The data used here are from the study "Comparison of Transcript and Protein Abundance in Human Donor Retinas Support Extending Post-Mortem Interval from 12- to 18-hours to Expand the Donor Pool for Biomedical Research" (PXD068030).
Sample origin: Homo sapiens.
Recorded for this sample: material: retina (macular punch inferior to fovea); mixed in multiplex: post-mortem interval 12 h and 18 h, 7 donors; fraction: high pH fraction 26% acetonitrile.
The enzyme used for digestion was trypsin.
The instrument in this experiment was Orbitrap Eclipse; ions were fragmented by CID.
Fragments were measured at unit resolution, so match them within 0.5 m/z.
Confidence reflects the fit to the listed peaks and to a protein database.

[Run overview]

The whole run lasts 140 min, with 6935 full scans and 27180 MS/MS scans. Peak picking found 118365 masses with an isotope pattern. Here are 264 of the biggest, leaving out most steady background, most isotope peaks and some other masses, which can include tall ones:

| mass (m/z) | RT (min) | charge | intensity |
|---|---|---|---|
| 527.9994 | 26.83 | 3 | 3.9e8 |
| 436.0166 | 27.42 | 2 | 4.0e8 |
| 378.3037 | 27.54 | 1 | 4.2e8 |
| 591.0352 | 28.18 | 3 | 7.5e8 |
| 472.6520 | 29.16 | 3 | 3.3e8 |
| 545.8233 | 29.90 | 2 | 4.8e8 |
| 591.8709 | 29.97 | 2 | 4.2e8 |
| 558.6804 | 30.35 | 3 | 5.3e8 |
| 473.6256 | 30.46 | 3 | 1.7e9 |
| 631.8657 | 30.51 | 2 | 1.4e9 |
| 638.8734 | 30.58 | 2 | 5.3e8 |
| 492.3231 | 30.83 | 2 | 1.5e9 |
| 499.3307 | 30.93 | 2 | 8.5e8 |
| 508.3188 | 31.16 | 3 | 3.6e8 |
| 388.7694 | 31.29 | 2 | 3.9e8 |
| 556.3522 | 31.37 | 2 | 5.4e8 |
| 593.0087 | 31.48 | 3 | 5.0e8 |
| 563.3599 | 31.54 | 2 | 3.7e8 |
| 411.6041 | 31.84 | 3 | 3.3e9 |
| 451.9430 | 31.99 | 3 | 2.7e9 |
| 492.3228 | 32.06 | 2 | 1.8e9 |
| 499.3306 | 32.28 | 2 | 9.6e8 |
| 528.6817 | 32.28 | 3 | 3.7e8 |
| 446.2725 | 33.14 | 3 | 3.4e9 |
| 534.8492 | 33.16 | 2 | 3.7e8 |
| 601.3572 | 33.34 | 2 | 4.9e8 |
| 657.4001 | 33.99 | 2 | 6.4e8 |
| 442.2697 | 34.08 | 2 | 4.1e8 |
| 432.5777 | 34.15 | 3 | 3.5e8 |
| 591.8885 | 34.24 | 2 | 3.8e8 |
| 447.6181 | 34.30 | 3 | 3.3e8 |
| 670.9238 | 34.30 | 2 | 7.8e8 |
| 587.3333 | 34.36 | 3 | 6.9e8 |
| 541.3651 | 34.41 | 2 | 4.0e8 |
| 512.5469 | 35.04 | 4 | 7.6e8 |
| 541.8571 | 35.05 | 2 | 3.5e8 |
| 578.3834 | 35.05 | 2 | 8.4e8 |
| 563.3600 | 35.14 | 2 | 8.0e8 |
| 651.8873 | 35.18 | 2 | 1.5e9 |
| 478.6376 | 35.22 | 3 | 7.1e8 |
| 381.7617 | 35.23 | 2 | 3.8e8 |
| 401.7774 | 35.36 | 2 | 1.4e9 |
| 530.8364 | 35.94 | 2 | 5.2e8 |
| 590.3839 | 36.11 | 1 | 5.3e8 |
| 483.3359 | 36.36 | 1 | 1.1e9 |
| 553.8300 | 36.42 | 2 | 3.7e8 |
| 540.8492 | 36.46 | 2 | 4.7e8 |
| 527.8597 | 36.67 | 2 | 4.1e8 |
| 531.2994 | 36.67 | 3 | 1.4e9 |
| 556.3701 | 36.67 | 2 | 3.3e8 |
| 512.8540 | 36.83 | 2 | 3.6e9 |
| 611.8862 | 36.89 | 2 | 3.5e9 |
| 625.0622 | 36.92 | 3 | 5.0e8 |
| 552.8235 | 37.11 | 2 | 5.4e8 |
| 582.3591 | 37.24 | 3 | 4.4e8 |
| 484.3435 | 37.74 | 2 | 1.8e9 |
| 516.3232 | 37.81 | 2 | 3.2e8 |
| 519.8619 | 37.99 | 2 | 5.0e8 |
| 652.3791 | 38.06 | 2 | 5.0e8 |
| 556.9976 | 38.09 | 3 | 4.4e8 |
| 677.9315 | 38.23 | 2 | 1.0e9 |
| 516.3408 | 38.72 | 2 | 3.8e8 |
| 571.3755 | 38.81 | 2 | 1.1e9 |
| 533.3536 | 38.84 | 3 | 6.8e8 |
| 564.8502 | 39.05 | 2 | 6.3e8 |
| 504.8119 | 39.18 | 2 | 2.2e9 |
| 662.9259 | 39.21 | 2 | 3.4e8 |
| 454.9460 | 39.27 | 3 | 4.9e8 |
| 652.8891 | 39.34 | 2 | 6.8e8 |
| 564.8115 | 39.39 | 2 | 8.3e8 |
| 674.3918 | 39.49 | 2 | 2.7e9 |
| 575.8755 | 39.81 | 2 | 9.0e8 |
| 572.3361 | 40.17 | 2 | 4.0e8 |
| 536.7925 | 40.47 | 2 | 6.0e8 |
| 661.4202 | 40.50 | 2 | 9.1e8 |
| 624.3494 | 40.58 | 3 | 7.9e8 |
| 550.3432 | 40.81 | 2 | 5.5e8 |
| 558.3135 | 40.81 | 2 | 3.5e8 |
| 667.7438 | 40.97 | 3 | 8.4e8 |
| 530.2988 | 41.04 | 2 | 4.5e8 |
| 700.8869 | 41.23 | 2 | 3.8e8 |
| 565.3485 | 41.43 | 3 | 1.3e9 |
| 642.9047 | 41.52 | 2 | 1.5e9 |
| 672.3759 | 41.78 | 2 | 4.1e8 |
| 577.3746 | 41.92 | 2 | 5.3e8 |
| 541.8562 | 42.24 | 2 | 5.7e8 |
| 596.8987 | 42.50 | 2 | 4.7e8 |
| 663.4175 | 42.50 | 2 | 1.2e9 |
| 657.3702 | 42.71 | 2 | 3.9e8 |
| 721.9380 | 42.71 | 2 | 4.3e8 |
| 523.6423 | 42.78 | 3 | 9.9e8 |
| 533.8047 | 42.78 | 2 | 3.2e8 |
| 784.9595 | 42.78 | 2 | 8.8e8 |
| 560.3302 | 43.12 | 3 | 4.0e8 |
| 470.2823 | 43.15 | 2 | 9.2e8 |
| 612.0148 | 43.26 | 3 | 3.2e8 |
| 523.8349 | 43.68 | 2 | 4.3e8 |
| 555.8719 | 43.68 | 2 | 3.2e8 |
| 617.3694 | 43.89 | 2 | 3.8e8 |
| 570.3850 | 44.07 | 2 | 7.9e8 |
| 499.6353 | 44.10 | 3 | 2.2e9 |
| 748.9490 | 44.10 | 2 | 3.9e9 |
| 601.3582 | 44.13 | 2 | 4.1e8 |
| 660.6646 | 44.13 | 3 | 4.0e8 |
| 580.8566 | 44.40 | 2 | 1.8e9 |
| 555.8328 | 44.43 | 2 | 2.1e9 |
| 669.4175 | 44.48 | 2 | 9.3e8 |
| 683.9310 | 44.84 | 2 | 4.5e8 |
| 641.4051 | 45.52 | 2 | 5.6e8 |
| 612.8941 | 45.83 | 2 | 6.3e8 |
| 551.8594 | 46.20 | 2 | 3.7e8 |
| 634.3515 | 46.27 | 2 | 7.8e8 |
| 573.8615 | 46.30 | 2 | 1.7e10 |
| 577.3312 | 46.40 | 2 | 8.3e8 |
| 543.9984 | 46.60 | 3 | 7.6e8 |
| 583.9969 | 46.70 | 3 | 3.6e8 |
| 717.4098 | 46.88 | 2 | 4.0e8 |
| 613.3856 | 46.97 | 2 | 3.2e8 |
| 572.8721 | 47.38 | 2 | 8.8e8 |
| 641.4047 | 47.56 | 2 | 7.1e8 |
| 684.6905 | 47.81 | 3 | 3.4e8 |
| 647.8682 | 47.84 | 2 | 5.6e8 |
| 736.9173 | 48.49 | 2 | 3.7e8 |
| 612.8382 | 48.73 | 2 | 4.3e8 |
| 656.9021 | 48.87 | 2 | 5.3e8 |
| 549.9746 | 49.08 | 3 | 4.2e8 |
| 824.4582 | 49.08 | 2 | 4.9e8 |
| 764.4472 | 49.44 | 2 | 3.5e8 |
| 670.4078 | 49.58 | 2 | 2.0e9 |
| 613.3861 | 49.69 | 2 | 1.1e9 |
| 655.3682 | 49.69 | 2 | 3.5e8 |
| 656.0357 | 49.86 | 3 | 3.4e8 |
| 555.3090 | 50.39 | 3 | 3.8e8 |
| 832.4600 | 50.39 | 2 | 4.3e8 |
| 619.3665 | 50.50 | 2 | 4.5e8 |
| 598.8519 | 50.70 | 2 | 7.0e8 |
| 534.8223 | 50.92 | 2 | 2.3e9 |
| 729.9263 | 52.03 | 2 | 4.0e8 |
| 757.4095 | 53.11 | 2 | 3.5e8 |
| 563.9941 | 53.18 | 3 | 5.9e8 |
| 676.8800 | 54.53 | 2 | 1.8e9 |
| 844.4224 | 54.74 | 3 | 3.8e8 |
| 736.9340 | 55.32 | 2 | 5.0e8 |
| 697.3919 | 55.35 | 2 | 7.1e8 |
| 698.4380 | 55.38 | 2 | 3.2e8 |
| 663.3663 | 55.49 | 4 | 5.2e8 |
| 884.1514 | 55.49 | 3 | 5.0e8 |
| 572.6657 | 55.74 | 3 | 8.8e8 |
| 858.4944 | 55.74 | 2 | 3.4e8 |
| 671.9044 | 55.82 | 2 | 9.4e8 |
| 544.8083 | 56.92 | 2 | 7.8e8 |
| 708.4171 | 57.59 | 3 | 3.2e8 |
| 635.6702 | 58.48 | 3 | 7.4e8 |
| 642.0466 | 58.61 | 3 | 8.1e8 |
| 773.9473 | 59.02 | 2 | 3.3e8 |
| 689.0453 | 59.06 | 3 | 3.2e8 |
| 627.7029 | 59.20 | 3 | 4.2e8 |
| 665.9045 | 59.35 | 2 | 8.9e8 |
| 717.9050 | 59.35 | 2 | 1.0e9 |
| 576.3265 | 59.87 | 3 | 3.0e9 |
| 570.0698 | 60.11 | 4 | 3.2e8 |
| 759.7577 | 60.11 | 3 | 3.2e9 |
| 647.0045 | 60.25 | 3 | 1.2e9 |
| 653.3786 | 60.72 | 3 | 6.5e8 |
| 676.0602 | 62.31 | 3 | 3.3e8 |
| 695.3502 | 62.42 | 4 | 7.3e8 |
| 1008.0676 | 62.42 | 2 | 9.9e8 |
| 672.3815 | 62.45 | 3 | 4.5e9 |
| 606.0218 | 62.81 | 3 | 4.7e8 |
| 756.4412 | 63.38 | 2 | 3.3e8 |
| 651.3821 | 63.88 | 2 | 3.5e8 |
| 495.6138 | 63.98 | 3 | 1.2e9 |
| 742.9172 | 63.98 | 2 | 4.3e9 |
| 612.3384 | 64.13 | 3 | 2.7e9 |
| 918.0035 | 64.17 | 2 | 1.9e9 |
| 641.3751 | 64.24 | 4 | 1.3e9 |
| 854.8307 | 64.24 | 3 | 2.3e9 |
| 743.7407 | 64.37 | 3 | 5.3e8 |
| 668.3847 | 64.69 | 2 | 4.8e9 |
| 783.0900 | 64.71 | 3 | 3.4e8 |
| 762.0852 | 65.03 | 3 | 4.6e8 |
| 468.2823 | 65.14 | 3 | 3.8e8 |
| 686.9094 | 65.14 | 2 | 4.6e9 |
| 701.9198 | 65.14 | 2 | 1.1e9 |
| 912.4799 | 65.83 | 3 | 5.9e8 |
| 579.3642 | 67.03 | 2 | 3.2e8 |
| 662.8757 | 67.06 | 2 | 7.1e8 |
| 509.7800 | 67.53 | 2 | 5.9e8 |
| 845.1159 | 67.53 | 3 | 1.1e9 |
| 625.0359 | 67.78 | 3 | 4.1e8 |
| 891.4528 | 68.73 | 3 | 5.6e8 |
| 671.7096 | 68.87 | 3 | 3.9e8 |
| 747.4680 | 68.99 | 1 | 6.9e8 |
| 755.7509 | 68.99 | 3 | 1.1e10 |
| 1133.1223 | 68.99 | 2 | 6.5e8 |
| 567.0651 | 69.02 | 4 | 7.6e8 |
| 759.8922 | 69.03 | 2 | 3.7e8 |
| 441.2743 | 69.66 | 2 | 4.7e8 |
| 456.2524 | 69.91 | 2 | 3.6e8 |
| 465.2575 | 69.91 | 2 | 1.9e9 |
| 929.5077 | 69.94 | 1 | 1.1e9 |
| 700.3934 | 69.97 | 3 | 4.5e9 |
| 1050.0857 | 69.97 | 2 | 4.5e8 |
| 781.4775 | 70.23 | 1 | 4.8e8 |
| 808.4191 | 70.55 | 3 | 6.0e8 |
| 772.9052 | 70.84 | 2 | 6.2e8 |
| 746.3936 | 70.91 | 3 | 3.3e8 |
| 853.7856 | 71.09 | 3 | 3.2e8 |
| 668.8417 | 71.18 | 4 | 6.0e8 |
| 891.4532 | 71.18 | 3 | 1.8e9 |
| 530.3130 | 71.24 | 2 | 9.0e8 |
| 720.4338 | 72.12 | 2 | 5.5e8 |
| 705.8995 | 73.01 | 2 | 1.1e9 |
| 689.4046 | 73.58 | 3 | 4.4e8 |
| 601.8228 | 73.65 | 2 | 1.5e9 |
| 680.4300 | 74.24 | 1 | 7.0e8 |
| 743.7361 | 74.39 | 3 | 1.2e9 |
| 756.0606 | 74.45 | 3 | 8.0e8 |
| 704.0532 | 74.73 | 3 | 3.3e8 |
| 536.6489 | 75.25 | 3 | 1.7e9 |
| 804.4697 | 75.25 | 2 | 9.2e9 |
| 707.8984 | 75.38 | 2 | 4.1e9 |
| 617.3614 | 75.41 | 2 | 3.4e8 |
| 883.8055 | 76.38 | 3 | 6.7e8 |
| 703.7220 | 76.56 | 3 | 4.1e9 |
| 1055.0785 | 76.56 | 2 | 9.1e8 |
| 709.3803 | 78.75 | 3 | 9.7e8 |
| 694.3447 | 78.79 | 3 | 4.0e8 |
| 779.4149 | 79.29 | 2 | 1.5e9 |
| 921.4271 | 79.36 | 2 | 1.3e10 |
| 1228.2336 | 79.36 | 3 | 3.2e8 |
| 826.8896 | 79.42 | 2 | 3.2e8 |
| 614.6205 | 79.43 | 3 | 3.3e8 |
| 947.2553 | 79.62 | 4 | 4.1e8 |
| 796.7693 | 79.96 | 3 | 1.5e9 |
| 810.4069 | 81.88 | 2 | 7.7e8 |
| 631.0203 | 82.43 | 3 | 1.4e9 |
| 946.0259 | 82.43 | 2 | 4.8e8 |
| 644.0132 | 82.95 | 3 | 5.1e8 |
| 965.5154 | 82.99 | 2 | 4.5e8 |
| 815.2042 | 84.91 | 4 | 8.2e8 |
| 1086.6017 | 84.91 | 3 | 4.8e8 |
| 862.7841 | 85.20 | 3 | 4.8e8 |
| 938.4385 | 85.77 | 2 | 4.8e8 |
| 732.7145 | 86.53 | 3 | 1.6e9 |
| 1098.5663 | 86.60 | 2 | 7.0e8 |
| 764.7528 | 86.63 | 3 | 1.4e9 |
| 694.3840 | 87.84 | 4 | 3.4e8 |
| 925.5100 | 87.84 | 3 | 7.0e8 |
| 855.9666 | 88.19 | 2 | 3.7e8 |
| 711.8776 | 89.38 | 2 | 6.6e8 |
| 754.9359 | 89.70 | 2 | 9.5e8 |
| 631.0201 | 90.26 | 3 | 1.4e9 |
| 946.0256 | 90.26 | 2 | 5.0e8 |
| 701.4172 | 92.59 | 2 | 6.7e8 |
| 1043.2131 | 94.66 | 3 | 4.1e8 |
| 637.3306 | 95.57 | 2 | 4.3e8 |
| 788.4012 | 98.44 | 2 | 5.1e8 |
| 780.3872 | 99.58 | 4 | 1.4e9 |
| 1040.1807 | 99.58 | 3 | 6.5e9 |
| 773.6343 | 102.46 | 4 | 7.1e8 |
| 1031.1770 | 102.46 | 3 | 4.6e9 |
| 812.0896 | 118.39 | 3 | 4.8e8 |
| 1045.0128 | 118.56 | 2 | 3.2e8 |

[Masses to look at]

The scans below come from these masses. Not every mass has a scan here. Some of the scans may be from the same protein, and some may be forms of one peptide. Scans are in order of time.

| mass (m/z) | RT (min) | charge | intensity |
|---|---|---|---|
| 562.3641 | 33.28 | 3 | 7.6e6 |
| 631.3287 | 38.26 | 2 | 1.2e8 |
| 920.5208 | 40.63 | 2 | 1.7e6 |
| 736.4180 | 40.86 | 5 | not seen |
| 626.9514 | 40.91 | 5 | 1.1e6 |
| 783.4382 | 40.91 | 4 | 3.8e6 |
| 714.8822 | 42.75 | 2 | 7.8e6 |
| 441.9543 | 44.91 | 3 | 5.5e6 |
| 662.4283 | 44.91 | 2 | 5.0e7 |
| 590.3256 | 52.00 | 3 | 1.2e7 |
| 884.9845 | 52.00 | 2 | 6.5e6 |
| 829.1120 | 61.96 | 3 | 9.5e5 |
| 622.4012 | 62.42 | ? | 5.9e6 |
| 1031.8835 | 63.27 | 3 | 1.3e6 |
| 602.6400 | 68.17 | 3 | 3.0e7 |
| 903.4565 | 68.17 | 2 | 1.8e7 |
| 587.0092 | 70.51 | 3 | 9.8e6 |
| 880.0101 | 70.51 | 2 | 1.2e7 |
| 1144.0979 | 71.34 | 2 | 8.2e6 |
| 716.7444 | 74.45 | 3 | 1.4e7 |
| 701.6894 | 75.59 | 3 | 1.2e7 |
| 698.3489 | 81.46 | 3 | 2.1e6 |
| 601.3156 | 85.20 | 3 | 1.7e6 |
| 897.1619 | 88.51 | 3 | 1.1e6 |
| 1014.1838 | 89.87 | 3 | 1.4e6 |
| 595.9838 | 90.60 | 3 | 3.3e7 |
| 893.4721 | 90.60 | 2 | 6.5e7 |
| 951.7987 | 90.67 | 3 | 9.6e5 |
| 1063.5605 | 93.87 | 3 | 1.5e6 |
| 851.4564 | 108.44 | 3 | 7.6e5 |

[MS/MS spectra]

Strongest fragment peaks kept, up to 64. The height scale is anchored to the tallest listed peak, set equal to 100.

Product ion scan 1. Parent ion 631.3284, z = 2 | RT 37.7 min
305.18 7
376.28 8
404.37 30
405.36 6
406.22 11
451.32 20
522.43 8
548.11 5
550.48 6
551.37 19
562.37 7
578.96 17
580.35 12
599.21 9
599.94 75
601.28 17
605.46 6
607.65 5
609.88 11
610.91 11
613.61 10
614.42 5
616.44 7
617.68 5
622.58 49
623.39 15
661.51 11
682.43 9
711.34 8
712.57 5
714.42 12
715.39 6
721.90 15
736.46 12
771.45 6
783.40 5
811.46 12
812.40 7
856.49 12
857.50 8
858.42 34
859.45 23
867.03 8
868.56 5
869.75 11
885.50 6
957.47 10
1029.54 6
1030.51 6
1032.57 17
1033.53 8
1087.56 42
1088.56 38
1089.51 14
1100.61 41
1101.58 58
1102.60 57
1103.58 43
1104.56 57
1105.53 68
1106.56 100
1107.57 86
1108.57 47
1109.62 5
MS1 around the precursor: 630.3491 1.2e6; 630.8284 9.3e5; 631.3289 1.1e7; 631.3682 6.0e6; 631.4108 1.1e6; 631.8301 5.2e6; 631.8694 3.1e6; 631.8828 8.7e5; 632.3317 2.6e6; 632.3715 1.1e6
Ion assignments:
- 548.11: y5
- 711.34: y6
- 858.42: y7
- 404.37: b1
- 551.37: b2
- 714.42: b3
- 771.45: b4
- 885.50: b5
- 1087.56: b7
- 868.56: b5-NH3
- 376.28: a1
- 622.58: precursor-H2O 2+
- 405.36: b1 isotope
- 715.39: b3 isotope
- 859.45: y7 isotope
Peptide candidates:
* [TMTpro]-VFYGNSDR 0.90
From: Retinoschisin (RS1, O15537)

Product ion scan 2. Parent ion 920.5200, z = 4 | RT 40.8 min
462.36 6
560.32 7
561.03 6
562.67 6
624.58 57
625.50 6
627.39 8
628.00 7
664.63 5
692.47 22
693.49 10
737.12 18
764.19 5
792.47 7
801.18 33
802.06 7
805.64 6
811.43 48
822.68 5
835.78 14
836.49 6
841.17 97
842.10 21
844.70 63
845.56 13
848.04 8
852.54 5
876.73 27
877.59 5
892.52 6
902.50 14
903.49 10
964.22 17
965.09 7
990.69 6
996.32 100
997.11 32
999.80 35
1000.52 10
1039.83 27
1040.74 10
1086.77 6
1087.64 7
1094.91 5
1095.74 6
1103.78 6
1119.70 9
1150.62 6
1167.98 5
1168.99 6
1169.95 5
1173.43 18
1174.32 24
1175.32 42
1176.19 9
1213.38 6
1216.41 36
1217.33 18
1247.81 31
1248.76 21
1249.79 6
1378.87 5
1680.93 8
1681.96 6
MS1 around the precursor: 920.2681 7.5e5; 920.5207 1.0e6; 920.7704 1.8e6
Ion assignments:
- 692.47: y4
- 627.39: y6 2+
- 764.19: y9 2+
- 1680.93: y11
- 841.17: y11 2+
- 876.73: y12 2+
- 996.32: y15 2+
- 1039.83: y16 2+
- 1103.78: y17 2+
- 1167.98: y18 2+
- 1216.41: y19 2+
- 811.43: y19 3+
- 852.54: b2
- 462.36: b3 2+
- 1119.70: b5
- 560.32: b5 2+
- 1247.81: b6
- 624.58: b6 2+
- 737.12: b8 2+
- 801.18: b9 2+
- 844.70: b10 2+
- 964.22: b13 2+
- 999.80: b14 2+
- 1213.38: b19 2+
- 848.04: y20-H2O 3+
- 693.49: y4 isotope
- 1248.76: b6 isotope
- 1681.96: y11 isotope
Peptide candidates:
* [TMTpro]-DK[TMTpro]APVQPQQSPAAAPGGTDEK[TMTpro]PSGK[TMTpro] selected as M+1 0.90
From: 26S proteasome non-ATPase regulatory subunit 2 (PSMD2, Q13200)

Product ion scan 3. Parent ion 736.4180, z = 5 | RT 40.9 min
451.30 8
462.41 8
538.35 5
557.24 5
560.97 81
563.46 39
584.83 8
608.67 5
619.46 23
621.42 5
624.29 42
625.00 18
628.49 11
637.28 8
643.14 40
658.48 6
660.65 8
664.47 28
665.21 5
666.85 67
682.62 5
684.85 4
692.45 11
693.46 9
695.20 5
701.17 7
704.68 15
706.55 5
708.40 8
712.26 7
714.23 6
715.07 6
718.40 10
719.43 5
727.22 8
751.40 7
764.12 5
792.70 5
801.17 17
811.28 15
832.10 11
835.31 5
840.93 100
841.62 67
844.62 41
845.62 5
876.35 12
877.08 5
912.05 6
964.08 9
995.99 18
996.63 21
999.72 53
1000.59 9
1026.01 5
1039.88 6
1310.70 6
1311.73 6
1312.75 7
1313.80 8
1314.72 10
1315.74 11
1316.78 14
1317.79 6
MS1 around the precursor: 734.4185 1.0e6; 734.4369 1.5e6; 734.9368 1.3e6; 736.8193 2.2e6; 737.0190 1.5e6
Ion assignments:
- 451.30: y1
- 692.45: y4
- 764.12: y9 2+
- 840.93: y11 2+
- 876.35: y12 2+
- 912.05: y13 2+
- 995.99: y15 2+
- 811.28: y19 3+
- 462.41: b3 2+
- 624.29: b6 2+
- 801.17: b9 2+
- 844.62: b10 2+
- 964.08: b13 2+
- 999.72: b14 2+
- 1316.78: a7
Peptide candidates:
* [TMTpro]-DK[TMTpro]APVQPQQSPAAAPGGTDEK[TMTpro]PSGK[TMTpro] 0.99
From: 26S proteasome non-ATPase regulatory subunit 2 (PSMD2, Q13200)

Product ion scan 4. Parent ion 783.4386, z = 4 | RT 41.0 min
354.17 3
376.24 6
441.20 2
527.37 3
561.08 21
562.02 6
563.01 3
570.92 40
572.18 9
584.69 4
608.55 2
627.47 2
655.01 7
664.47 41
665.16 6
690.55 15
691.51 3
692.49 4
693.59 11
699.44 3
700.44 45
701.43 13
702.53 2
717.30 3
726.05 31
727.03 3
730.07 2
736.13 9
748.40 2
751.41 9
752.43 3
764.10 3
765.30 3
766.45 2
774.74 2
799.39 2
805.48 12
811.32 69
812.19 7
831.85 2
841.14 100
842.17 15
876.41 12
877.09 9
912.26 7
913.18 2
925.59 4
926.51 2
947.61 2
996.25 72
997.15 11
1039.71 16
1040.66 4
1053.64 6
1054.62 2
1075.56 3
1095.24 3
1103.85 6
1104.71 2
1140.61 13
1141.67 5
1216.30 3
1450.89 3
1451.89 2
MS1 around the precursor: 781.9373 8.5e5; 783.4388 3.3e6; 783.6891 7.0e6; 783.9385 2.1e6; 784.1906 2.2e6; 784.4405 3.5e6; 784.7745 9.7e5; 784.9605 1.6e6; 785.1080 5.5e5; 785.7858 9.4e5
Compared with scan 3, this peptide measures about 547.33 Da lighter. Shared peaks include scan 3's y4, y9 2+, y11 2+, y12 2+, y13 2+, y15 2+ and y19 3+. Moved by the same mass, divided by the ion's charge: scan 3's b10 2+ to 570.92 (b8 2+ here), b13 2+ to 690.55 (b11 2+ here), b14 2+ to 726.05 (b12 2+ here).
Ion assignments:
- 692.49: y4
- 764.10: y9 2+
- 841.14: y11 2+
- 561.08: y11 3+
- 876.41: y12 2+
- 912.26: y13 2+
- 996.25: y15 2+
- 664.47: y15 3+
- 1039.71: y16 2+
- 693.59: y16 3+
- 1103.85: y17 2+
- 1216.30: y19 2+
- 811.32: y19 3+
- 376.24: b1
- 572.18: b3
- 700.44: b4
- 925.59: b6
- 1053.64: b7
- 1140.61: b8
- 570.92: b8 2+
- 690.55: b11 2+
- 1450.89: b12
- 726.05: b12 2+
- 805.48: y19-H2O 3+ or y19-NH3 3+
- 701.43: b4 isotope
- 926.51: b6 isotope
- 1054.62: b7 isotope
- 1141.67: b8 isotope
- 1451.89: b12 isotope
Peptide candidates:
* [TMTpro]-APVQPQQSPAAAPGGTDEK[TMTpro]PSGK[TMTpro] 0.99
From: 26S proteasome non-ATPase regulatory subunit 2 (PSMD2, Q13200)

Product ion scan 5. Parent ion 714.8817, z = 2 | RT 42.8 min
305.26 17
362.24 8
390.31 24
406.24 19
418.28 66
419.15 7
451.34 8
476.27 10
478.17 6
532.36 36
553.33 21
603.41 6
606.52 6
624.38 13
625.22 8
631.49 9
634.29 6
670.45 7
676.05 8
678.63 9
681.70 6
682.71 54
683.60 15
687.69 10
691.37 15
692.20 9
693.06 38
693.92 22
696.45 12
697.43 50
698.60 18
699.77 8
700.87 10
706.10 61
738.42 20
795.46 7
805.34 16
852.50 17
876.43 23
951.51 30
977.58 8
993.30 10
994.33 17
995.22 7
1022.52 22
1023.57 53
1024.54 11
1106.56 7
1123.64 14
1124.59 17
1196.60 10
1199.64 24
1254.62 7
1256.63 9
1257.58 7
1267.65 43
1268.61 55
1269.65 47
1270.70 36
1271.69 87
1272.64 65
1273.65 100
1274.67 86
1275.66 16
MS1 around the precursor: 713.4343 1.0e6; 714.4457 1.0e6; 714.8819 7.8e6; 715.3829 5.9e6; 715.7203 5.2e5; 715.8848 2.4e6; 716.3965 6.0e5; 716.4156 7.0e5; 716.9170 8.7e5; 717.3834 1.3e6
Ion assignments:
- 478.17: y4
- 634.29: y6
- 691.37: y7
- 805.34: y8
- 876.43: y9
- 1023.57: y10
- 406.24: b1
- 553.33: b2
- 624.38: b3
- 738.42: b4
- 795.46: b5
- 852.50: b6
- 951.51: b7
- 1022.52: b8
- 1123.64: b9
- 1254.62: b10
- 606.52: b3-H2O
- 1106.56: b9-NH3
- 706.10: precursor-H2O 2+
- 692.20: y7 isotope
- 1024.54: y10 isotope
Peptide candidates:
* [TMTpro]-TFANGGVATMR 0.99
From: Phosphopentomutase (PGM2, Q96G03)

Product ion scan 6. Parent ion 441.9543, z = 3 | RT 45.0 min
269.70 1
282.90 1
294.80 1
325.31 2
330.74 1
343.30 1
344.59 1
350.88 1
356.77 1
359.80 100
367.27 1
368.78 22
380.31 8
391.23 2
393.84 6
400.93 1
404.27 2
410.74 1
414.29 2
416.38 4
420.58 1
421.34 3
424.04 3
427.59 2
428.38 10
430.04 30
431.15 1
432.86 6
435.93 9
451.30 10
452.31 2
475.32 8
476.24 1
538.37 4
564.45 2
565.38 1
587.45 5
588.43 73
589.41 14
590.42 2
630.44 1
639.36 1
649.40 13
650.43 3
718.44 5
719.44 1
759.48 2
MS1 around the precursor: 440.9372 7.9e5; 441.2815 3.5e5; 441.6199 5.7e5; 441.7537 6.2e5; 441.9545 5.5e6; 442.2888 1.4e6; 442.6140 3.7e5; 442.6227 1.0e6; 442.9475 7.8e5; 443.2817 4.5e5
Ion assignments:
- 451.30: y1
- 538.37: y2
- 368.78: y4 2+
- 475.32: b2
- 588.43: b3
- 393.84: b5 2+
- 718.44: y4-H2O
- 359.80: y4-H2O 2+
- 416.38: y5-H2O 2+
- 428.38: b6-H2O 2+
- 435.93: precursor-H2O 3+
- 452.31: y1 isotope
- 476.24: b2 isotope
- 589.41: b3 isotope
- 719.44: y4-H2O isotope
Peptide candidates:
* [TMTpro]-AVLPTSK[TMTpro] 0.95
From: Phosphopentomutase (PGM2, Q96G03)

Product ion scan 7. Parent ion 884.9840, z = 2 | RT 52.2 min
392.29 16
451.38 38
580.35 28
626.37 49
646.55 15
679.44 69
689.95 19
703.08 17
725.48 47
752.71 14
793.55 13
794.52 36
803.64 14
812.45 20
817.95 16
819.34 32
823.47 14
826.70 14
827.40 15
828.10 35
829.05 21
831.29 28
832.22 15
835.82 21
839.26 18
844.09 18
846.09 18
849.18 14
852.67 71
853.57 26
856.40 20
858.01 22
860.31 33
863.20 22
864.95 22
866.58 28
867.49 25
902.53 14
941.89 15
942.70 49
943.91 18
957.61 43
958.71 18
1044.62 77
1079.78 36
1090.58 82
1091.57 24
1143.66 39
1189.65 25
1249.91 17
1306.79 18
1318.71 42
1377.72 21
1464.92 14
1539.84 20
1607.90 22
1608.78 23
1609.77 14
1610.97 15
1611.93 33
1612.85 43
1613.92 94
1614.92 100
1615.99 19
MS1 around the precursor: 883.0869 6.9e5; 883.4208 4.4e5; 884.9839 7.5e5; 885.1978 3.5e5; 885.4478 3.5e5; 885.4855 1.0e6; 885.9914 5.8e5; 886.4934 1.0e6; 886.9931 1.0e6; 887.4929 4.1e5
Ion assignments:
- 451.38: y1
- 580.35: y2
- 679.44: y3
- 794.52: y4
- 957.61: y5
- 1044.62: y6
- 1143.66: y7
- 1306.79: y8
- 1377.72: y9
- 392.29: b1
- 626.37: b3
- 725.48: b4
- 812.45: b5
- 1090.58: b7
- 1189.65: b8
- 1318.71: b9
- 958.71: y5 isotope
- 1091.57: b7 isotope
Peptide candidates:
* [TMTpro]-SAYVSYDVQ[Deamidated]K[TMTpro] 0.99
From: Transmembrane protein 106B (TMEM106B, Q9NUM4)

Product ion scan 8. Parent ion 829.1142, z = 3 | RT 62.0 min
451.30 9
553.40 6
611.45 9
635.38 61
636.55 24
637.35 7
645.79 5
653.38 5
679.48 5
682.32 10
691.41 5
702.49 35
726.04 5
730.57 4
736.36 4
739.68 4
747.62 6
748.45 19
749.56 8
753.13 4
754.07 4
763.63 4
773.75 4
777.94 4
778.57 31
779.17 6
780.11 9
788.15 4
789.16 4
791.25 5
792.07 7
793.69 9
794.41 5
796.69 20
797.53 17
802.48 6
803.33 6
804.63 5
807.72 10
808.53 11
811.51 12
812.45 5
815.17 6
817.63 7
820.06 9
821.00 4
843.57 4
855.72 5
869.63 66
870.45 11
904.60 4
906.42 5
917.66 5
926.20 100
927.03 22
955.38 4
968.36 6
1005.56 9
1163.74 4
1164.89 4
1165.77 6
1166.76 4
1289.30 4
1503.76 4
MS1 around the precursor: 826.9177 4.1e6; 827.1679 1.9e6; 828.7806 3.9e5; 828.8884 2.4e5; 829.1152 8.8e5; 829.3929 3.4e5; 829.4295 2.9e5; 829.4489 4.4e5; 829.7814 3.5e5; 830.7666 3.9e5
Ion assignments:
- 451.30: y1
- 635.38: y3
- 904.60: y6
- 691.41: b3
- 804.63: b4
- 553.40: b7 2+
- 726.04: b10 2+
- 820.06: b12 2+
- 869.63: b13 2+
- 926.20: b14 2+
- 682.32: y10-NH3 2+ or y10-H2O 2+
- 748.45: y4 or y11 2+
- 636.55: y3 isotope
Peptide candidates:
* [TMTpro]-RVMLEGDSEEMGVIPSK[TMTpro] 0.99
From: Disks large homolog 2 (DLG2, Q15700)

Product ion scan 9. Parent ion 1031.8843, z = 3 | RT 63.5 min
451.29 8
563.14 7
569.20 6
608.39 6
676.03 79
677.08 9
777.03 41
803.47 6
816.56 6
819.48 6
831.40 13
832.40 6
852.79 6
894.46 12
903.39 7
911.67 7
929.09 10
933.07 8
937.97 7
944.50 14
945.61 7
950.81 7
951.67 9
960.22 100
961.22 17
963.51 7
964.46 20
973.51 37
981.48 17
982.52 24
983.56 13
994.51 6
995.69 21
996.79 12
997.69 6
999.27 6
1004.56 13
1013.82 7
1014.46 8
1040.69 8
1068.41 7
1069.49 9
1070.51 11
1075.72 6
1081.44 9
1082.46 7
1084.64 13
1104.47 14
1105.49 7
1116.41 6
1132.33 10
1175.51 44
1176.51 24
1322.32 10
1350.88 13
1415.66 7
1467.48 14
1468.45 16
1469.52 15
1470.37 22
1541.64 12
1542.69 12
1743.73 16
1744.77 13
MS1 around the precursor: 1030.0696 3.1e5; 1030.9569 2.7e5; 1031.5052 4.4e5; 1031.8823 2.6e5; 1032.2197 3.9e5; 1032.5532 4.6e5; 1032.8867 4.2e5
Ion assignments:
- 451.29: y1
- 563.14: y4 2+
- 1350.88: y6
- 676.03: y6 2+
- 777.03: y8 2+
- 911.67: y11 2+
- 960.22: y12 2+
- 995.69: y13 2+
- 1075.72: y14 2+
- 1132.33: y15 2+
- 831.40: b4
- 944.50: b5
- 1104.47: b6
- 1175.51: b7
- 1541.64: b11
- 1743.73: b13
- 1322.32: b18 2+
- 1040.69: b16-H2O 2+
- 803.47: a4
- 832.40: b4 isotope
- 945.61: b5 isotope
- 1105.49: b6 isotope
- 1176.51: b7 isotope
- 1542.69: b11 isotope
- 1744.77: b13 isotope
Peptide candidates:
* [TMTpro]-YYAELC[Carbamidomethyl]APPGN[Deamidated]SDPEQLK[TMTpro]K[TMTpro] 0.98
From: Phosphopentomutase (PGM2, Q96G03)

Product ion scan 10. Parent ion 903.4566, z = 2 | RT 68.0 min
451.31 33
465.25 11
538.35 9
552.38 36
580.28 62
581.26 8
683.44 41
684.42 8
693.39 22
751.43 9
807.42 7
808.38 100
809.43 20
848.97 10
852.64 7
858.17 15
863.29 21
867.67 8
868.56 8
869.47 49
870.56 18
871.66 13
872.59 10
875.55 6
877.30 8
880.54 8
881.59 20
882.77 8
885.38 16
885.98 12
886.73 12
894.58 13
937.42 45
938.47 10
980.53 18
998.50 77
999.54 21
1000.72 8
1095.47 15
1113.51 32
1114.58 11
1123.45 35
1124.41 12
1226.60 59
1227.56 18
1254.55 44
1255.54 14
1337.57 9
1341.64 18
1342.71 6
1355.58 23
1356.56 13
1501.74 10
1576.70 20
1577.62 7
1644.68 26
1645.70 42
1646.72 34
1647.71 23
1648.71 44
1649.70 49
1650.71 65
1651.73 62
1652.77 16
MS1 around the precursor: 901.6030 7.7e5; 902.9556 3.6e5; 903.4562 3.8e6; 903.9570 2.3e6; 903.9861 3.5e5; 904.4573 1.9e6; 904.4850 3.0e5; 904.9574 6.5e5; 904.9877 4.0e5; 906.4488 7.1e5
Ion assignments:
- 451.31: y1
- 552.38: y2
- 683.44: y3
- 869.47: y4
- 998.50: y5
- 1113.51: y6
- 1226.60: y7
- 1341.64: y8
- 465.25: b1
- 580.28: b2
- 693.39: b3
- 808.38: b4
- 937.42: b5
- 1123.45: b6
- 1254.55: b7
- 1355.58: b8
- 852.64: y4-NH3
- 980.53: y5-H2O
- 1337.57: b8-H2O
- 1095.47: a6 or y6-H2O
- 894.58: precursor-H2O 2+
- 581.26: b2 isotope
- 684.42: y3 isotope
- 809.43: b4 isotope
- 870.56: y4 isotope
- 938.47: b5 isotope
- 999.54: y5 isotope
- 1114.58: y6 isotope
- 1124.41: b6 isotope
- 1227.56: y7 isotope
- 1255.54: b7 isotope
- 1342.71: y8 isotope
- 1356.56: b8 isotope
Peptide candidates:
* [TMTpro]-C[Carbamidomethyl]DIDEWMTK[TMTpro] 0.99
From: Retinoschisin (RS1, O15537)

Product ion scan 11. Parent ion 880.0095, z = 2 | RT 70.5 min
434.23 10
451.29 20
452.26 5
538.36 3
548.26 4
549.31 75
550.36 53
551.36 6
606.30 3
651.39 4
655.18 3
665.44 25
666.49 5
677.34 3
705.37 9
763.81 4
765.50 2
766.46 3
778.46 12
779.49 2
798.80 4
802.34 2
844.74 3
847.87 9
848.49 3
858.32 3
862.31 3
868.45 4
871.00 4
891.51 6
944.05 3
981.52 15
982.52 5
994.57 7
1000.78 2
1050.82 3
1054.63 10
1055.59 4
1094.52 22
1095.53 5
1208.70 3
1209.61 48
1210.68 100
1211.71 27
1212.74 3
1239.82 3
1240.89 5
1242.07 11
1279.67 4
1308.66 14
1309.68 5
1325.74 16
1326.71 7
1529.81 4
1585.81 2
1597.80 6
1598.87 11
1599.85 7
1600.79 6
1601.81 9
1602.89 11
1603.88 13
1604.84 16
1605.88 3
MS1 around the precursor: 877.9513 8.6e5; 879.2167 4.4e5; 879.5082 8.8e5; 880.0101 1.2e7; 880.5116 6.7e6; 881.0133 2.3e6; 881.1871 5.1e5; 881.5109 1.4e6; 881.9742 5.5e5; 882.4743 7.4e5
Ion assignments:
- 451.29: y1
- 868.45: y5
- 981.52: y6
- 1094.52: y7
- 1208.70: y8
- 452.26: b1
- 665.44: b3
- 778.46: b4
- 891.51: b5
- 1308.66: b9
- 434.23: y1-NH3
- 994.57: a6
- 871.00: precursor-H2O 2+
- 779.49: b4 isotope
- 982.52: y6 isotope
- 1095.53: y7 isotope
- 1309.68: b9 isotope
Peptide candidates:
* [TMTpro]-M[Oxidation]VNILMANTK[TMTpro] 0.99
From: TOG array regulator of axonemal microtubules protein 2 (TOGARAM2, Q6ZUX3)

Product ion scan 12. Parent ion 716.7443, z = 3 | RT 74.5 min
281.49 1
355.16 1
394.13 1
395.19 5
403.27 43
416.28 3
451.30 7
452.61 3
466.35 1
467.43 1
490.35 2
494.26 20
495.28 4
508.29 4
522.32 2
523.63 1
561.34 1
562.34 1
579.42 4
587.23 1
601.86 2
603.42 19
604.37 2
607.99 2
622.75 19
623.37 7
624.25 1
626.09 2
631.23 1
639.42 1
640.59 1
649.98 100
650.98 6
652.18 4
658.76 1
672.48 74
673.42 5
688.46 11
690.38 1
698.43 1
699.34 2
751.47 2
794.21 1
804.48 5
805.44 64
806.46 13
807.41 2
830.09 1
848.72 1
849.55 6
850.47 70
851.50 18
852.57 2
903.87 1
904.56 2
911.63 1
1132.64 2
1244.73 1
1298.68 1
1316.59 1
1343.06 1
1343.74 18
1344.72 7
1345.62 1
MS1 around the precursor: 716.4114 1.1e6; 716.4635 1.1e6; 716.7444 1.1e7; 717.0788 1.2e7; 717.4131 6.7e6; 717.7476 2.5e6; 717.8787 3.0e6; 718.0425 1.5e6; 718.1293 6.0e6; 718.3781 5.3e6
Ion assignments:
- 451.30: y1
- 579.42: y2
- 805.44: y4
- 403.27: y4 2+
- 904.56: y5
- 452.61: y5 2+
- 1298.68: y9
- 649.98: y9 2+
- 850.47: b5
- 622.75: b9 2+
- 1343.74: b10
- 672.48: b10 2+
- 849.55: b13 2+
- 804.48: y12-H2O 2+
- 806.46: y4 isotope
- 851.50: b5 isotope
- 1344.72: b10 isotope
Peptide candidates:
* [TMTpro]-AFDLVPPEAVPEQK[TMTpro] 0.99
From: Phosphopentomutase (PGM2, Q96G03)

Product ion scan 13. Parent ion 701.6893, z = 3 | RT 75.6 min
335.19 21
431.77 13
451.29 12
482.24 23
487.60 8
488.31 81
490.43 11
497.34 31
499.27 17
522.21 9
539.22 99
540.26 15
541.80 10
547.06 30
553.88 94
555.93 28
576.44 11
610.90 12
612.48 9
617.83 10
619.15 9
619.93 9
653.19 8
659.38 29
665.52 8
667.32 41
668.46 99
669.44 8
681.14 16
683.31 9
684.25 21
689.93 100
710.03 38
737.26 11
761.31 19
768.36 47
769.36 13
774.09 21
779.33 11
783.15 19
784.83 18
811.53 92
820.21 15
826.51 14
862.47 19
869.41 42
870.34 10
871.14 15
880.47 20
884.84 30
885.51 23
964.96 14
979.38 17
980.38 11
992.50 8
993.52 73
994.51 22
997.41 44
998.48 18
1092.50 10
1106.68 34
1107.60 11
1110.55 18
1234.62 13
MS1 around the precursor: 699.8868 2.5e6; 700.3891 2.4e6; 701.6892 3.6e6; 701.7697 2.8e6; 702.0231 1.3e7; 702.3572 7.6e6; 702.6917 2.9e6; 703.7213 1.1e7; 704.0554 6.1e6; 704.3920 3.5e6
Ion assignments:
- 335.19: y2
- 482.24: y3
- 539.22: y4
- 667.32: y5
- 768.36: y6
- 869.41: y7
- 997.41: y8
- 499.27: y8 2+
- 1110.55: y9
- 555.93: y9 2+
- 612.48: y10 2+
- 779.33: b4
- 880.47: b5
- 993.52: b6
- 1106.68: b7
- 553.88: b7 2+
- 1234.62: b8
- 617.83: b8 2+
- 668.46: b9 2+
- 783.15: b11 2+
- 811.53: b12 2+
- 884.84: b13 2+
- 964.96: b14 2+
- 522.21: y4-NH3
- 490.43: y8-H2O 2+
- 1092.50: y9-H2O
- 862.47: b5-H2O
- 659.38: b9-H2O 2+
- 710.03: b10-H2O 2+
- 774.09: b11-H2O 2+
- 540.26: y4 isotope
- 769.36: y6 isotope
- 870.34: y7 isotope
- 994.51: b6 isotope
- 998.48: y8 isotope
- 1107.60: b7 isotope
Peptide candidates:
* [TMTpro]-MN[Deamidated]DLTIIQTTQGFC[Carbamidomethyl]R 0.90
From: Phosphopentomutase (PGM2, Q96G03)

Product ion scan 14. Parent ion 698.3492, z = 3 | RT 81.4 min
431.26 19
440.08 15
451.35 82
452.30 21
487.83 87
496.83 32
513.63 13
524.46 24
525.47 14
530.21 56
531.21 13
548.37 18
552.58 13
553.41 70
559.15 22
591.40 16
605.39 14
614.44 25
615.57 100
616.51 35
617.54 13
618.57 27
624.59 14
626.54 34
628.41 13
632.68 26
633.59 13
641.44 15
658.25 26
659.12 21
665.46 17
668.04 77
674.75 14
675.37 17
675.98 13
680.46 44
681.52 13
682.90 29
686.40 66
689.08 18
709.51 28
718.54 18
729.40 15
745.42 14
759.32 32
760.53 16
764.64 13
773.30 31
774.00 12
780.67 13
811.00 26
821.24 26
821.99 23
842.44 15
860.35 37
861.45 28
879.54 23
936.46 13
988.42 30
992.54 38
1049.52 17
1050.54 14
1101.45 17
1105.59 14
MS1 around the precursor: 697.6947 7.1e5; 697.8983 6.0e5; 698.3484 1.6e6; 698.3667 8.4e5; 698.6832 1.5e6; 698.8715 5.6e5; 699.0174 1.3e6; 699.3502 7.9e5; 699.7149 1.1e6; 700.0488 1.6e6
Ion assignments:
- 530.21: y4
- 658.25: y5
- 759.32: y6
- 860.35: y7
- 988.42: y8
- 1101.45: y9
- 879.54: b5
- 992.54: b6
- 1105.59: b7
- 553.41: b7 2+
- 668.04: b9 2+
- 718.54: b10 2+
- 811.00: b12 2+
- 709.51: b10-H2O 2+
- 531.21: y4 isotope
Peptide candidates:
* [TMTpro]-MNDLTIIQTTQGFC[Trioxidation]R 0.85
* anything else 0.15
From: Phosphopentomutase (PGM2, Q96G03)

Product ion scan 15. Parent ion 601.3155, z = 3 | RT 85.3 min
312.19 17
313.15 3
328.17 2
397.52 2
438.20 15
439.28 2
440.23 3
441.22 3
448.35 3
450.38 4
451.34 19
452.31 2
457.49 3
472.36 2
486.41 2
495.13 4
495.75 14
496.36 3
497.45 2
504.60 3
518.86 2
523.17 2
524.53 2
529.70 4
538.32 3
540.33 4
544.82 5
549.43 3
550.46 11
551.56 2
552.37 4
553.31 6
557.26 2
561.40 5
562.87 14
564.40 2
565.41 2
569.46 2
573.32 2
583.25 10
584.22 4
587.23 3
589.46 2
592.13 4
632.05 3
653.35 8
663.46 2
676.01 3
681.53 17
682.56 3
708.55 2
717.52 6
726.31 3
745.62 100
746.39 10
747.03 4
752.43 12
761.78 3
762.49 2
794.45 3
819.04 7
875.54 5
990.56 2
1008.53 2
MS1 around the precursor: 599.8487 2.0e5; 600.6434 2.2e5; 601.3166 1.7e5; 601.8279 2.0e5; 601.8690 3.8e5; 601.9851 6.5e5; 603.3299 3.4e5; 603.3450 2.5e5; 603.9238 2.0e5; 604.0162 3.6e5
Ion assignments:
- 549.43: b2-NH3
- 653.35: a3
- 681.53: y6 or b3
Peptide candidates:
* [TMTpro]-M[Oxidation]NDLTIIQTTQGF 0.60
* anything else 0.40
From: Phosphopentomutase (PGM2, Q96G03), if the peptide is right

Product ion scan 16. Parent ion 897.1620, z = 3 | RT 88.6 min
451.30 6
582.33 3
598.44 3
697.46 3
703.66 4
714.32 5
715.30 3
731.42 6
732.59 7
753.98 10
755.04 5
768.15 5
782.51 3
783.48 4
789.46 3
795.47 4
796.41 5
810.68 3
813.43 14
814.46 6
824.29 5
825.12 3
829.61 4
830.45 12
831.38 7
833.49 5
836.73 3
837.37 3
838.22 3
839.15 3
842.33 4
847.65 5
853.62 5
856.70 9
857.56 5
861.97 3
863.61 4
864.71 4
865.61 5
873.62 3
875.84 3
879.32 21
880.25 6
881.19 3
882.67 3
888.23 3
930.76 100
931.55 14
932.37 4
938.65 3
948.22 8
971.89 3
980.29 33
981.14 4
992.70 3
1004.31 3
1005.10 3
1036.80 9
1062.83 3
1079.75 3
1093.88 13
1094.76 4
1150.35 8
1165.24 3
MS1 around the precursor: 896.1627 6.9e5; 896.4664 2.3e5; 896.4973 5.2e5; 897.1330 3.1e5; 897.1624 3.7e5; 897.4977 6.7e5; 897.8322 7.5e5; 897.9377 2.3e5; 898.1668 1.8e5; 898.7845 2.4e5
Ion assignments:
- 451.30: y1
- 930.76: y14 2+
- 980.29: y15 2+
- 1036.80: y16 2+
- 1093.88: y17 2+
- 1150.35: y18 2+
- 731.42: b6
- 830.45: b7
- 813.43: b7-NH3
- 814.46: b7-NH3 isotope
- 831.38: b7 isotope
Peptide candidates:
* NEFLNLVPDIEEIRPSSVVSK[TMTpro] 0.99
From: Kinesin-like protein KIF1B (KIF1B, O60333)

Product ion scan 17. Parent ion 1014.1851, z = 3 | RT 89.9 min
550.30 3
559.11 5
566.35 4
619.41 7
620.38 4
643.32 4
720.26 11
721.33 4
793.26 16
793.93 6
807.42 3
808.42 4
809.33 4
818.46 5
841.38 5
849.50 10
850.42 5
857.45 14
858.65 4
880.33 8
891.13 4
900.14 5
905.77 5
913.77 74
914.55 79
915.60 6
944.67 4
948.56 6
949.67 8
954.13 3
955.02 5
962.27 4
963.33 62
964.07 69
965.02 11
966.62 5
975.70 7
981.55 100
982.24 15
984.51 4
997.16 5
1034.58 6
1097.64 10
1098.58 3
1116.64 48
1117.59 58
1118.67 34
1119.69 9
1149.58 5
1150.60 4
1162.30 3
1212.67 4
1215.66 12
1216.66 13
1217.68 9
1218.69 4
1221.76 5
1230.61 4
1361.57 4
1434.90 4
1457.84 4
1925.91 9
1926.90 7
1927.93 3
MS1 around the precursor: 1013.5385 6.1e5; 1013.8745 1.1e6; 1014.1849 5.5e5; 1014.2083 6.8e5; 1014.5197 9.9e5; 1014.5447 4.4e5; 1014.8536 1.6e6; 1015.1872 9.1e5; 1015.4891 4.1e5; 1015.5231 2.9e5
Ion assignments:
- 619.41: y5
- 849.50: y7
- 948.56: y8
- 1116.64: y10
- 1215.66: y11
- 1117.59: y19 2+
- 550.30: b3
- 807.42: b5
- 913.77: b13 2+
- 963.33: b14 2+
- 954.13: b14-H2O 2+
- 850.42: y7 isotope
Peptide candidates:
* [TMTpro]-ASSPC[Carbamidomethyl]PEFEQFQIVPAVETPYLAR 0.90
From: Kinesin-like protein KIF1B (KIF1B, O60333)

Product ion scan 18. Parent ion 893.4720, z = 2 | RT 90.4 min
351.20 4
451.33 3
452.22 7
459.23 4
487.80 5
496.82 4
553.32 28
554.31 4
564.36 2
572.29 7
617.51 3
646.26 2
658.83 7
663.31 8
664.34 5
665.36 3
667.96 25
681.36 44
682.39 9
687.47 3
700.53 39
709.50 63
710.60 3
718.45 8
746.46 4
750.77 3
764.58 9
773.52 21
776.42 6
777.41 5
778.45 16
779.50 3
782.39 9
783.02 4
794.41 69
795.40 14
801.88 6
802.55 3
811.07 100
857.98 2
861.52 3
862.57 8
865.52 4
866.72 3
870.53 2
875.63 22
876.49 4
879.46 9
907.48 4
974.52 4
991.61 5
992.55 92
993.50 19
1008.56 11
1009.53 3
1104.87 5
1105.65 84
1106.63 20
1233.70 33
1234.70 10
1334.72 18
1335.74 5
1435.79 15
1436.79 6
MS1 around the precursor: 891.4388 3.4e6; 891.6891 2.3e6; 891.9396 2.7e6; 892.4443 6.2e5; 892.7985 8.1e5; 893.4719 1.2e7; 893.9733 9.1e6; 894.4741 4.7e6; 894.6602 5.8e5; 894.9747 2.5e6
Against scan 14, this peptide measures about 307.10 Da lighter. The peaks in common include that scan's b5, b6 and b7. Shifted by that mass: that scan's y5 to 351.20 (y3 here), y6 to 452.22 (y4 here), y7 to 553.32 (y5 here), y8 to 681.36 (y6 here), y9 to 794.41 (y7 here).
Ion assignments:
- 351.20: y3
- 452.22: y4
- 553.32: y5
- 681.36: y6
- 794.41: y7
- 907.48: y8
- 1008.56: y9
- 665.36: b3
- 778.45: b4
- 879.46: b5
- 992.55: b6
- 1105.65: b7
- 1233.70: b8
- 1334.72: b9
- 1435.79: b10
- 663.31: y6-H2O
- 776.42: y7-H2O
- 991.61: y9-NH3
- 861.52: b5-H2O
- 862.57: b5-NH3
- 974.52: b6-H2O
- 554.31: y5 isotope
- 682.39: y6 isotope
- 779.50: b4 isotope
- 795.40: y7 isotope
- 993.50: b6 isotope
- 1009.53: y9 isotope
- 1106.63: b7 isotope
- 1234.70: b8 isotope
- 1335.74: b9 isotope
- 1436.79: b10 isotope
Peptide candidates:
* [TMTpro]-MNDLTIIQTTQGF 0.99
From: Phosphopentomutase (PGM2, Q96G03)

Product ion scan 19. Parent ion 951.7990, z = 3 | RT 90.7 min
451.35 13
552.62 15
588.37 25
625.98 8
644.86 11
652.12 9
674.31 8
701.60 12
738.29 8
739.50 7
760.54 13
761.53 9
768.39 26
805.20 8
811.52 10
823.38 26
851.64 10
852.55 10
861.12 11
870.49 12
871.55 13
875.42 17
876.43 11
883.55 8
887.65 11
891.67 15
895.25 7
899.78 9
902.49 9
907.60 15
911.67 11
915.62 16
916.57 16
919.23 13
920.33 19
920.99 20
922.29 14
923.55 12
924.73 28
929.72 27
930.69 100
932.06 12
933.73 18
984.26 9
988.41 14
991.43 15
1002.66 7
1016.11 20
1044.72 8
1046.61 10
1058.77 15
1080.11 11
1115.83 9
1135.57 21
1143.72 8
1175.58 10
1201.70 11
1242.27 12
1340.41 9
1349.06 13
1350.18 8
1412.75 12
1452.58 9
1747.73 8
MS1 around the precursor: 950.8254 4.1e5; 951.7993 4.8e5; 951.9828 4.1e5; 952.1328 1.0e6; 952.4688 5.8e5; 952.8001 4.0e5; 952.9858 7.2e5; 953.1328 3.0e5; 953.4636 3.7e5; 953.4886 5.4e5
Ion assignments:
- 738.29: y6
- 988.41: y8
- 625.98: y10 2+
- 1452.58: y12
- 932.06: y16 2+
- 1016.11: y18 2+
- 823.38: b4
- 920.33: b5
- 991.43: b6
- 1175.58: b8
- 933.73: b14 2+
- 1058.77: b16 2+
- 1115.83: b17 2+
- 1340.41: b21 2+
- 674.31: y11-H2O 2+
- 875.42: y7 or y15 2+
Peptide candidates:
* [TMTpro]-NEC[Carbamidomethyl]DPALALLSDYVLHNSNTM[Oxidation]R 0.99
From: 26S proteasome non-ATPase regulatory subunit 2 (PSMD2, Q13200)

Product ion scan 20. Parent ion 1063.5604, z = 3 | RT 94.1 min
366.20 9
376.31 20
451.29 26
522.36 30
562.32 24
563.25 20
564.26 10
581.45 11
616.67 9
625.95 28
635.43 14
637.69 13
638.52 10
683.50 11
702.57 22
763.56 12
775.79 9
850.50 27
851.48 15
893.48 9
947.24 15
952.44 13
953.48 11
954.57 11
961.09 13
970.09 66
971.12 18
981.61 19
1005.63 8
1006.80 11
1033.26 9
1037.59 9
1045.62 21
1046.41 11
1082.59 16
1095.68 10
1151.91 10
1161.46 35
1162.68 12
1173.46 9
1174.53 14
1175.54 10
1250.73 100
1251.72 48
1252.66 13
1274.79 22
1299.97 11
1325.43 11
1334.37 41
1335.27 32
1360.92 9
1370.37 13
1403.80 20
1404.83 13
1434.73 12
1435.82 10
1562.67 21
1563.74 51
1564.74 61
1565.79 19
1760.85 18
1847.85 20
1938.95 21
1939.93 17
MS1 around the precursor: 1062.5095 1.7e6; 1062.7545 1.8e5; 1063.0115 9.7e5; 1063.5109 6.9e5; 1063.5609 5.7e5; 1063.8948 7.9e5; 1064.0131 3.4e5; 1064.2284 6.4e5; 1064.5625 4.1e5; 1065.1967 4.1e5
Ion assignments:
- 451.29: y1
- 522.36: y2
- 635.43: y3
- 763.56: y4
- 850.50: y5
- 981.61: y6
- 1082.59: y7
- 1250.73: y9
- 625.95: y9 2+
- 893.48: y14 2+
- 376.31: b1
- 683.50: b4
- 581.45: b8 2+
- 1274.79: b9
- 1403.80: b10
- 702.57: b10 2+
- 1938.95: b15
- 970.09: b15 2+
- 1334.37: b22 2+
- 1005.63: y16-H2O 2+
- 961.09: b15-H2O 2+
- 1095.68: b18-H2O 2+
- 1360.92: b23-H2O 2+
- 1161.46: b19-H2O 2+ or b8
- 851.48: y5 isotope
- 1251.72: y9 isotope
- 1404.83: b10 isotope
- 1939.93: b15 isotope
Peptide candidates:
* [TMTpro]-APPIYTDVLEFDDGTPATMSQIAK[TMTpro] 0.99
From: Cytochrome c1, heme protein, mitochondrial (CYC1, P08574)

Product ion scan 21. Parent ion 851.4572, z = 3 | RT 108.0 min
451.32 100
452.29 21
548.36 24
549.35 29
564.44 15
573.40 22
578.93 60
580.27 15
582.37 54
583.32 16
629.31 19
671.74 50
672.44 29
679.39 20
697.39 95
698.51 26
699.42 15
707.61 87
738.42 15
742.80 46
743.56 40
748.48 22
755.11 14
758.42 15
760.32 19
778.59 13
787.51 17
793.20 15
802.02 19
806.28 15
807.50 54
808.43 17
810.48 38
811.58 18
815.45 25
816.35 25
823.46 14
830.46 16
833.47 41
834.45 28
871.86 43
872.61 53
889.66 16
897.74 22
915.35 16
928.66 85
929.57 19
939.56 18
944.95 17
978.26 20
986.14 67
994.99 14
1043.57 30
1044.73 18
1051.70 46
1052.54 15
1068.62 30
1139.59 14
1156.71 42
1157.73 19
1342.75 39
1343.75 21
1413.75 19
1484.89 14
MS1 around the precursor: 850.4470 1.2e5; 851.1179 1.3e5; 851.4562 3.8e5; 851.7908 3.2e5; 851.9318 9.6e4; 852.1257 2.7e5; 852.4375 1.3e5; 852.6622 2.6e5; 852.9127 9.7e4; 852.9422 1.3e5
Ion assignments:
- 451.32: y1
- 582.37: y2
- 697.39: y3
- 810.48: y4
- 939.56: y5
- 1068.62: y6
- 1139.59: y7
- 1043.57: b7
- 1156.71: b8
- 578.93: b8 2+
- 1342.75: b9
- 671.74: b9 2+
- 1413.75: b10
- 707.61: b10 2+
- 1484.89: b11
- 742.80: b11 2+
- 807.50: b12 2+
- 871.86: b13 2+
- 928.66: b14 2+
- 986.14: b15 2+
- 1051.70: b16 2+
- 679.39: y3-H2O
- 452.29: y1 isotope
- 583.32: y2 isotope
- 698.51: y3 isotope
- 811.58: y4 isotope
- 1044.73: b7 isotope
- 1157.73: b8 isotope
- 1343.75: b9 isotope
Peptide candidates:
* [TMTpro]-PAEELAQLWAAEELDMK[TMTpro] 0.99
From: Aminopeptidase B (RNPEP, Q9H4A4)

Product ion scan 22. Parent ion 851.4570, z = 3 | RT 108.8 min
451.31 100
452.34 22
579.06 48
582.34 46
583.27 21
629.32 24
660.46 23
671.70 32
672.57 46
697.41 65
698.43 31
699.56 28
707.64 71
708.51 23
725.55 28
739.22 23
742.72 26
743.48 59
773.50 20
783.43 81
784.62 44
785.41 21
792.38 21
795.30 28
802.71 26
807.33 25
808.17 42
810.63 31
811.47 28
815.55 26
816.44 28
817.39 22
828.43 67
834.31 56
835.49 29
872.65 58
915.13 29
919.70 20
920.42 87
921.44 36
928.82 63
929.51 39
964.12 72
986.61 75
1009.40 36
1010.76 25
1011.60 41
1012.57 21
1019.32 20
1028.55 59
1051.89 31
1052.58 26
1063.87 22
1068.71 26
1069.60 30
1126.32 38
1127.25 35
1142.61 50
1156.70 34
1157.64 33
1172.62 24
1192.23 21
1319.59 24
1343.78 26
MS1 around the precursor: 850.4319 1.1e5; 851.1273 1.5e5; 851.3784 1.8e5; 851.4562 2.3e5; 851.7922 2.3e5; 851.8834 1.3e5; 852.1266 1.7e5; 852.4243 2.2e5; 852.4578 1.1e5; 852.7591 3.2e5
The same precursor as scan 21. Shared peaks include that scan's b12 2+, b14 2+, b16 2+, y1, y2, y3, y4 and y6.
Ion assignments:
- 451.31: y1
- 582.34: y2
- 697.41: y3
- 810.63: y4
- 1068.71: y6
- 1156.70: b8
- 579.06: b8 2+
- 671.70: b9 2+
- 707.64: b10 2+
- 807.33: b12 2+
- 928.82: b14 2+
- 1051.89: b16 2+
- 792.38: y4-H2O
- 919.70: b14-H2O 2+
- 816.44: a5
- 452.34: y1 isotope
- 583.27: y2 isotope
- 698.43: y3 isotope
Peptide candidates:
* [TMTpro]-PAEELAQLWAAEELDMK[TMTpro] 0.90
From: Aminopeptidase B (RNPEP, Q9H4A4)

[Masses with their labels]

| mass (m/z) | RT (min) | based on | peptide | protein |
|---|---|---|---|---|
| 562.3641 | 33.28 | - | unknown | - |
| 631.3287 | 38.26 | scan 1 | [TMTpro]-VFYGNSDR | RS1 |
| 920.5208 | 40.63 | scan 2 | [TMTpro]-DK[TMTpro]APVQPQQSPAAAPGGTDEK[TMTpro]PSGK[TMTpro] selected as M+1 | PSMD2 |
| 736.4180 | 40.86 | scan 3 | [TMTpro]-DK[TMTpro]APVQPQQSPAAAPGGTDEK[TMTpro]PSGK[TMTpro] | PSMD2 |
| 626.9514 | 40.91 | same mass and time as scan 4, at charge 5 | [TMTpro]-APVQPQQSPAAAPGGTDEK[TMTpro]PSGK[TMTpro] | PSMD2 |
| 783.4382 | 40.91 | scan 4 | [TMTpro]-APVQPQQSPAAAPGGTDEK[TMTpro]PSGK[TMTpro] | PSMD2 |
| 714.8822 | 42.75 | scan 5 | [TMTpro]-TFANGGVATMR | PGM2 |
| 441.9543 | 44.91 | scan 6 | [TMTpro]-AVLPTSK[TMTpro] | PGM2 |
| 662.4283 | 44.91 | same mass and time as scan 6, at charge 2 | [TMTpro]-AVLPTSK[TMTpro] | PGM2 |
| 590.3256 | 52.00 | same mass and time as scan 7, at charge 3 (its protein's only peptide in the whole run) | [TMTpro]-SAYVSYDVQ[Deamidated]K[TMTpro] | TMEM106B (rests on one peptide) |
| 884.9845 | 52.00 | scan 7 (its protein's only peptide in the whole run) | [TMTpro]-SAYVSYDVQ[Deamidated]K[TMTpro] | TMEM106B (rests on one peptide) |
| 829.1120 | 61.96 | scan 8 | [TMTpro]-RVMLEGDSEEMGVIPSK[TMTpro] | DLG2 |
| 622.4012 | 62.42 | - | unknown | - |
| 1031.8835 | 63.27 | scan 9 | [TMTpro]-YYAELC[Carbamidomethyl]APPGN[Deamidated]SDPEQLK[TMTpro]K[TMTpro] | PGM2 |
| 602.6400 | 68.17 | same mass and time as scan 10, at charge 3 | [TMTpro]-C[Carbamidomethyl]DIDEWMTK[TMTpro] | RS1 |
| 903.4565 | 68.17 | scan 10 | [TMTpro]-C[Carbamidomethyl]DIDEWMTK[TMTpro] | RS1 |
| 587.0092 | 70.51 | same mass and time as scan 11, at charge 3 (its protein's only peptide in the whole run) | [TMTpro]-M[Oxidation]VNILMANTK[TMTpro] | TOGARAM2 (rests on one peptide) |
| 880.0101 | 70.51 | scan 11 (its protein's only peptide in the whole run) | [TMTpro]-M[Oxidation]VNILMANTK[TMTpro] | TOGARAM2 (rests on one peptide) |
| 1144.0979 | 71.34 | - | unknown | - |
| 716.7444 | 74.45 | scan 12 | [TMTpro]-AFDLVPPEAVPEQK[TMTpro] | PGM2 |
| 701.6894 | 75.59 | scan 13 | [TMTpro]-MN[Deamidated]DLTIIQTTQGFC[Carbamidomethyl]R | PGM2 |
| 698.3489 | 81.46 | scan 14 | [TMTpro]-MNDLTIIQTTQGFC[Trioxidation]R | PGM2 |
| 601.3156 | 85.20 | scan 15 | [TMTpro]-M[Oxidation]NDLTIIQTTQGF (uncertain) | PGM2, if the peptide is right |
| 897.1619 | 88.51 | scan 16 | NEFLNLVPDIEEIRPSSVVSK[TMTpro] | KIF1B |
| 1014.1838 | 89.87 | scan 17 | [TMTpro]-ASSPC[Carbamidomethyl]PEFEQFQIVPAVETPYLAR | KIF1B |
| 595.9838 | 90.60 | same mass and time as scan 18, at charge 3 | [TMTpro]-MNDLTIIQTTQGF | PGM2 |
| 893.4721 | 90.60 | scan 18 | [TMTpro]-MNDLTIIQTTQGF | PGM2 |
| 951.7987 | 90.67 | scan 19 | [TMTpro]-NEC[Carbamidomethyl]DPALALLSDYVLHNSNTM[Oxidation]R | PSMD2 |
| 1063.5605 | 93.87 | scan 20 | [TMTpro]-APPIYTDVLEFDDGTPATMSQIAK[TMTpro] | CYC1 |
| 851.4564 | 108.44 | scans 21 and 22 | [TMTpro]-PAEELAQLWAAEELDMK[TMTpro] | RNPEP |

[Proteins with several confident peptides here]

- Scans 1 and 10: 2 peptides of Retinoschisin (RS1, O15537). These scans cover residues 142-150 and 175-182 of its 224 residues.
- Scans 2, 3, 4 and 19: 3 peptides of 26S proteasome non-ATPase regulatory subunit 2 (PSMD2, Q13200). These scans cover residues 7-31 and 457-478 of its 908 residues.
- Scans 5, 6, 9, 12, 13, 14 and 18: 6 peptides of Phosphopentomutase (PGM2, Q96G03). These scans cover residues 73-87, 269-282, 534-540, 548-558 and 568-586 of its 612 residues. Scan 15 may belong here too.
- Scans 16 and 17: 2 peptides of Kinesin-like protein KIF1B (KIF1B, O60333). These scans cover residues 1657-1680 and 1684-1704 of its 1816 residues.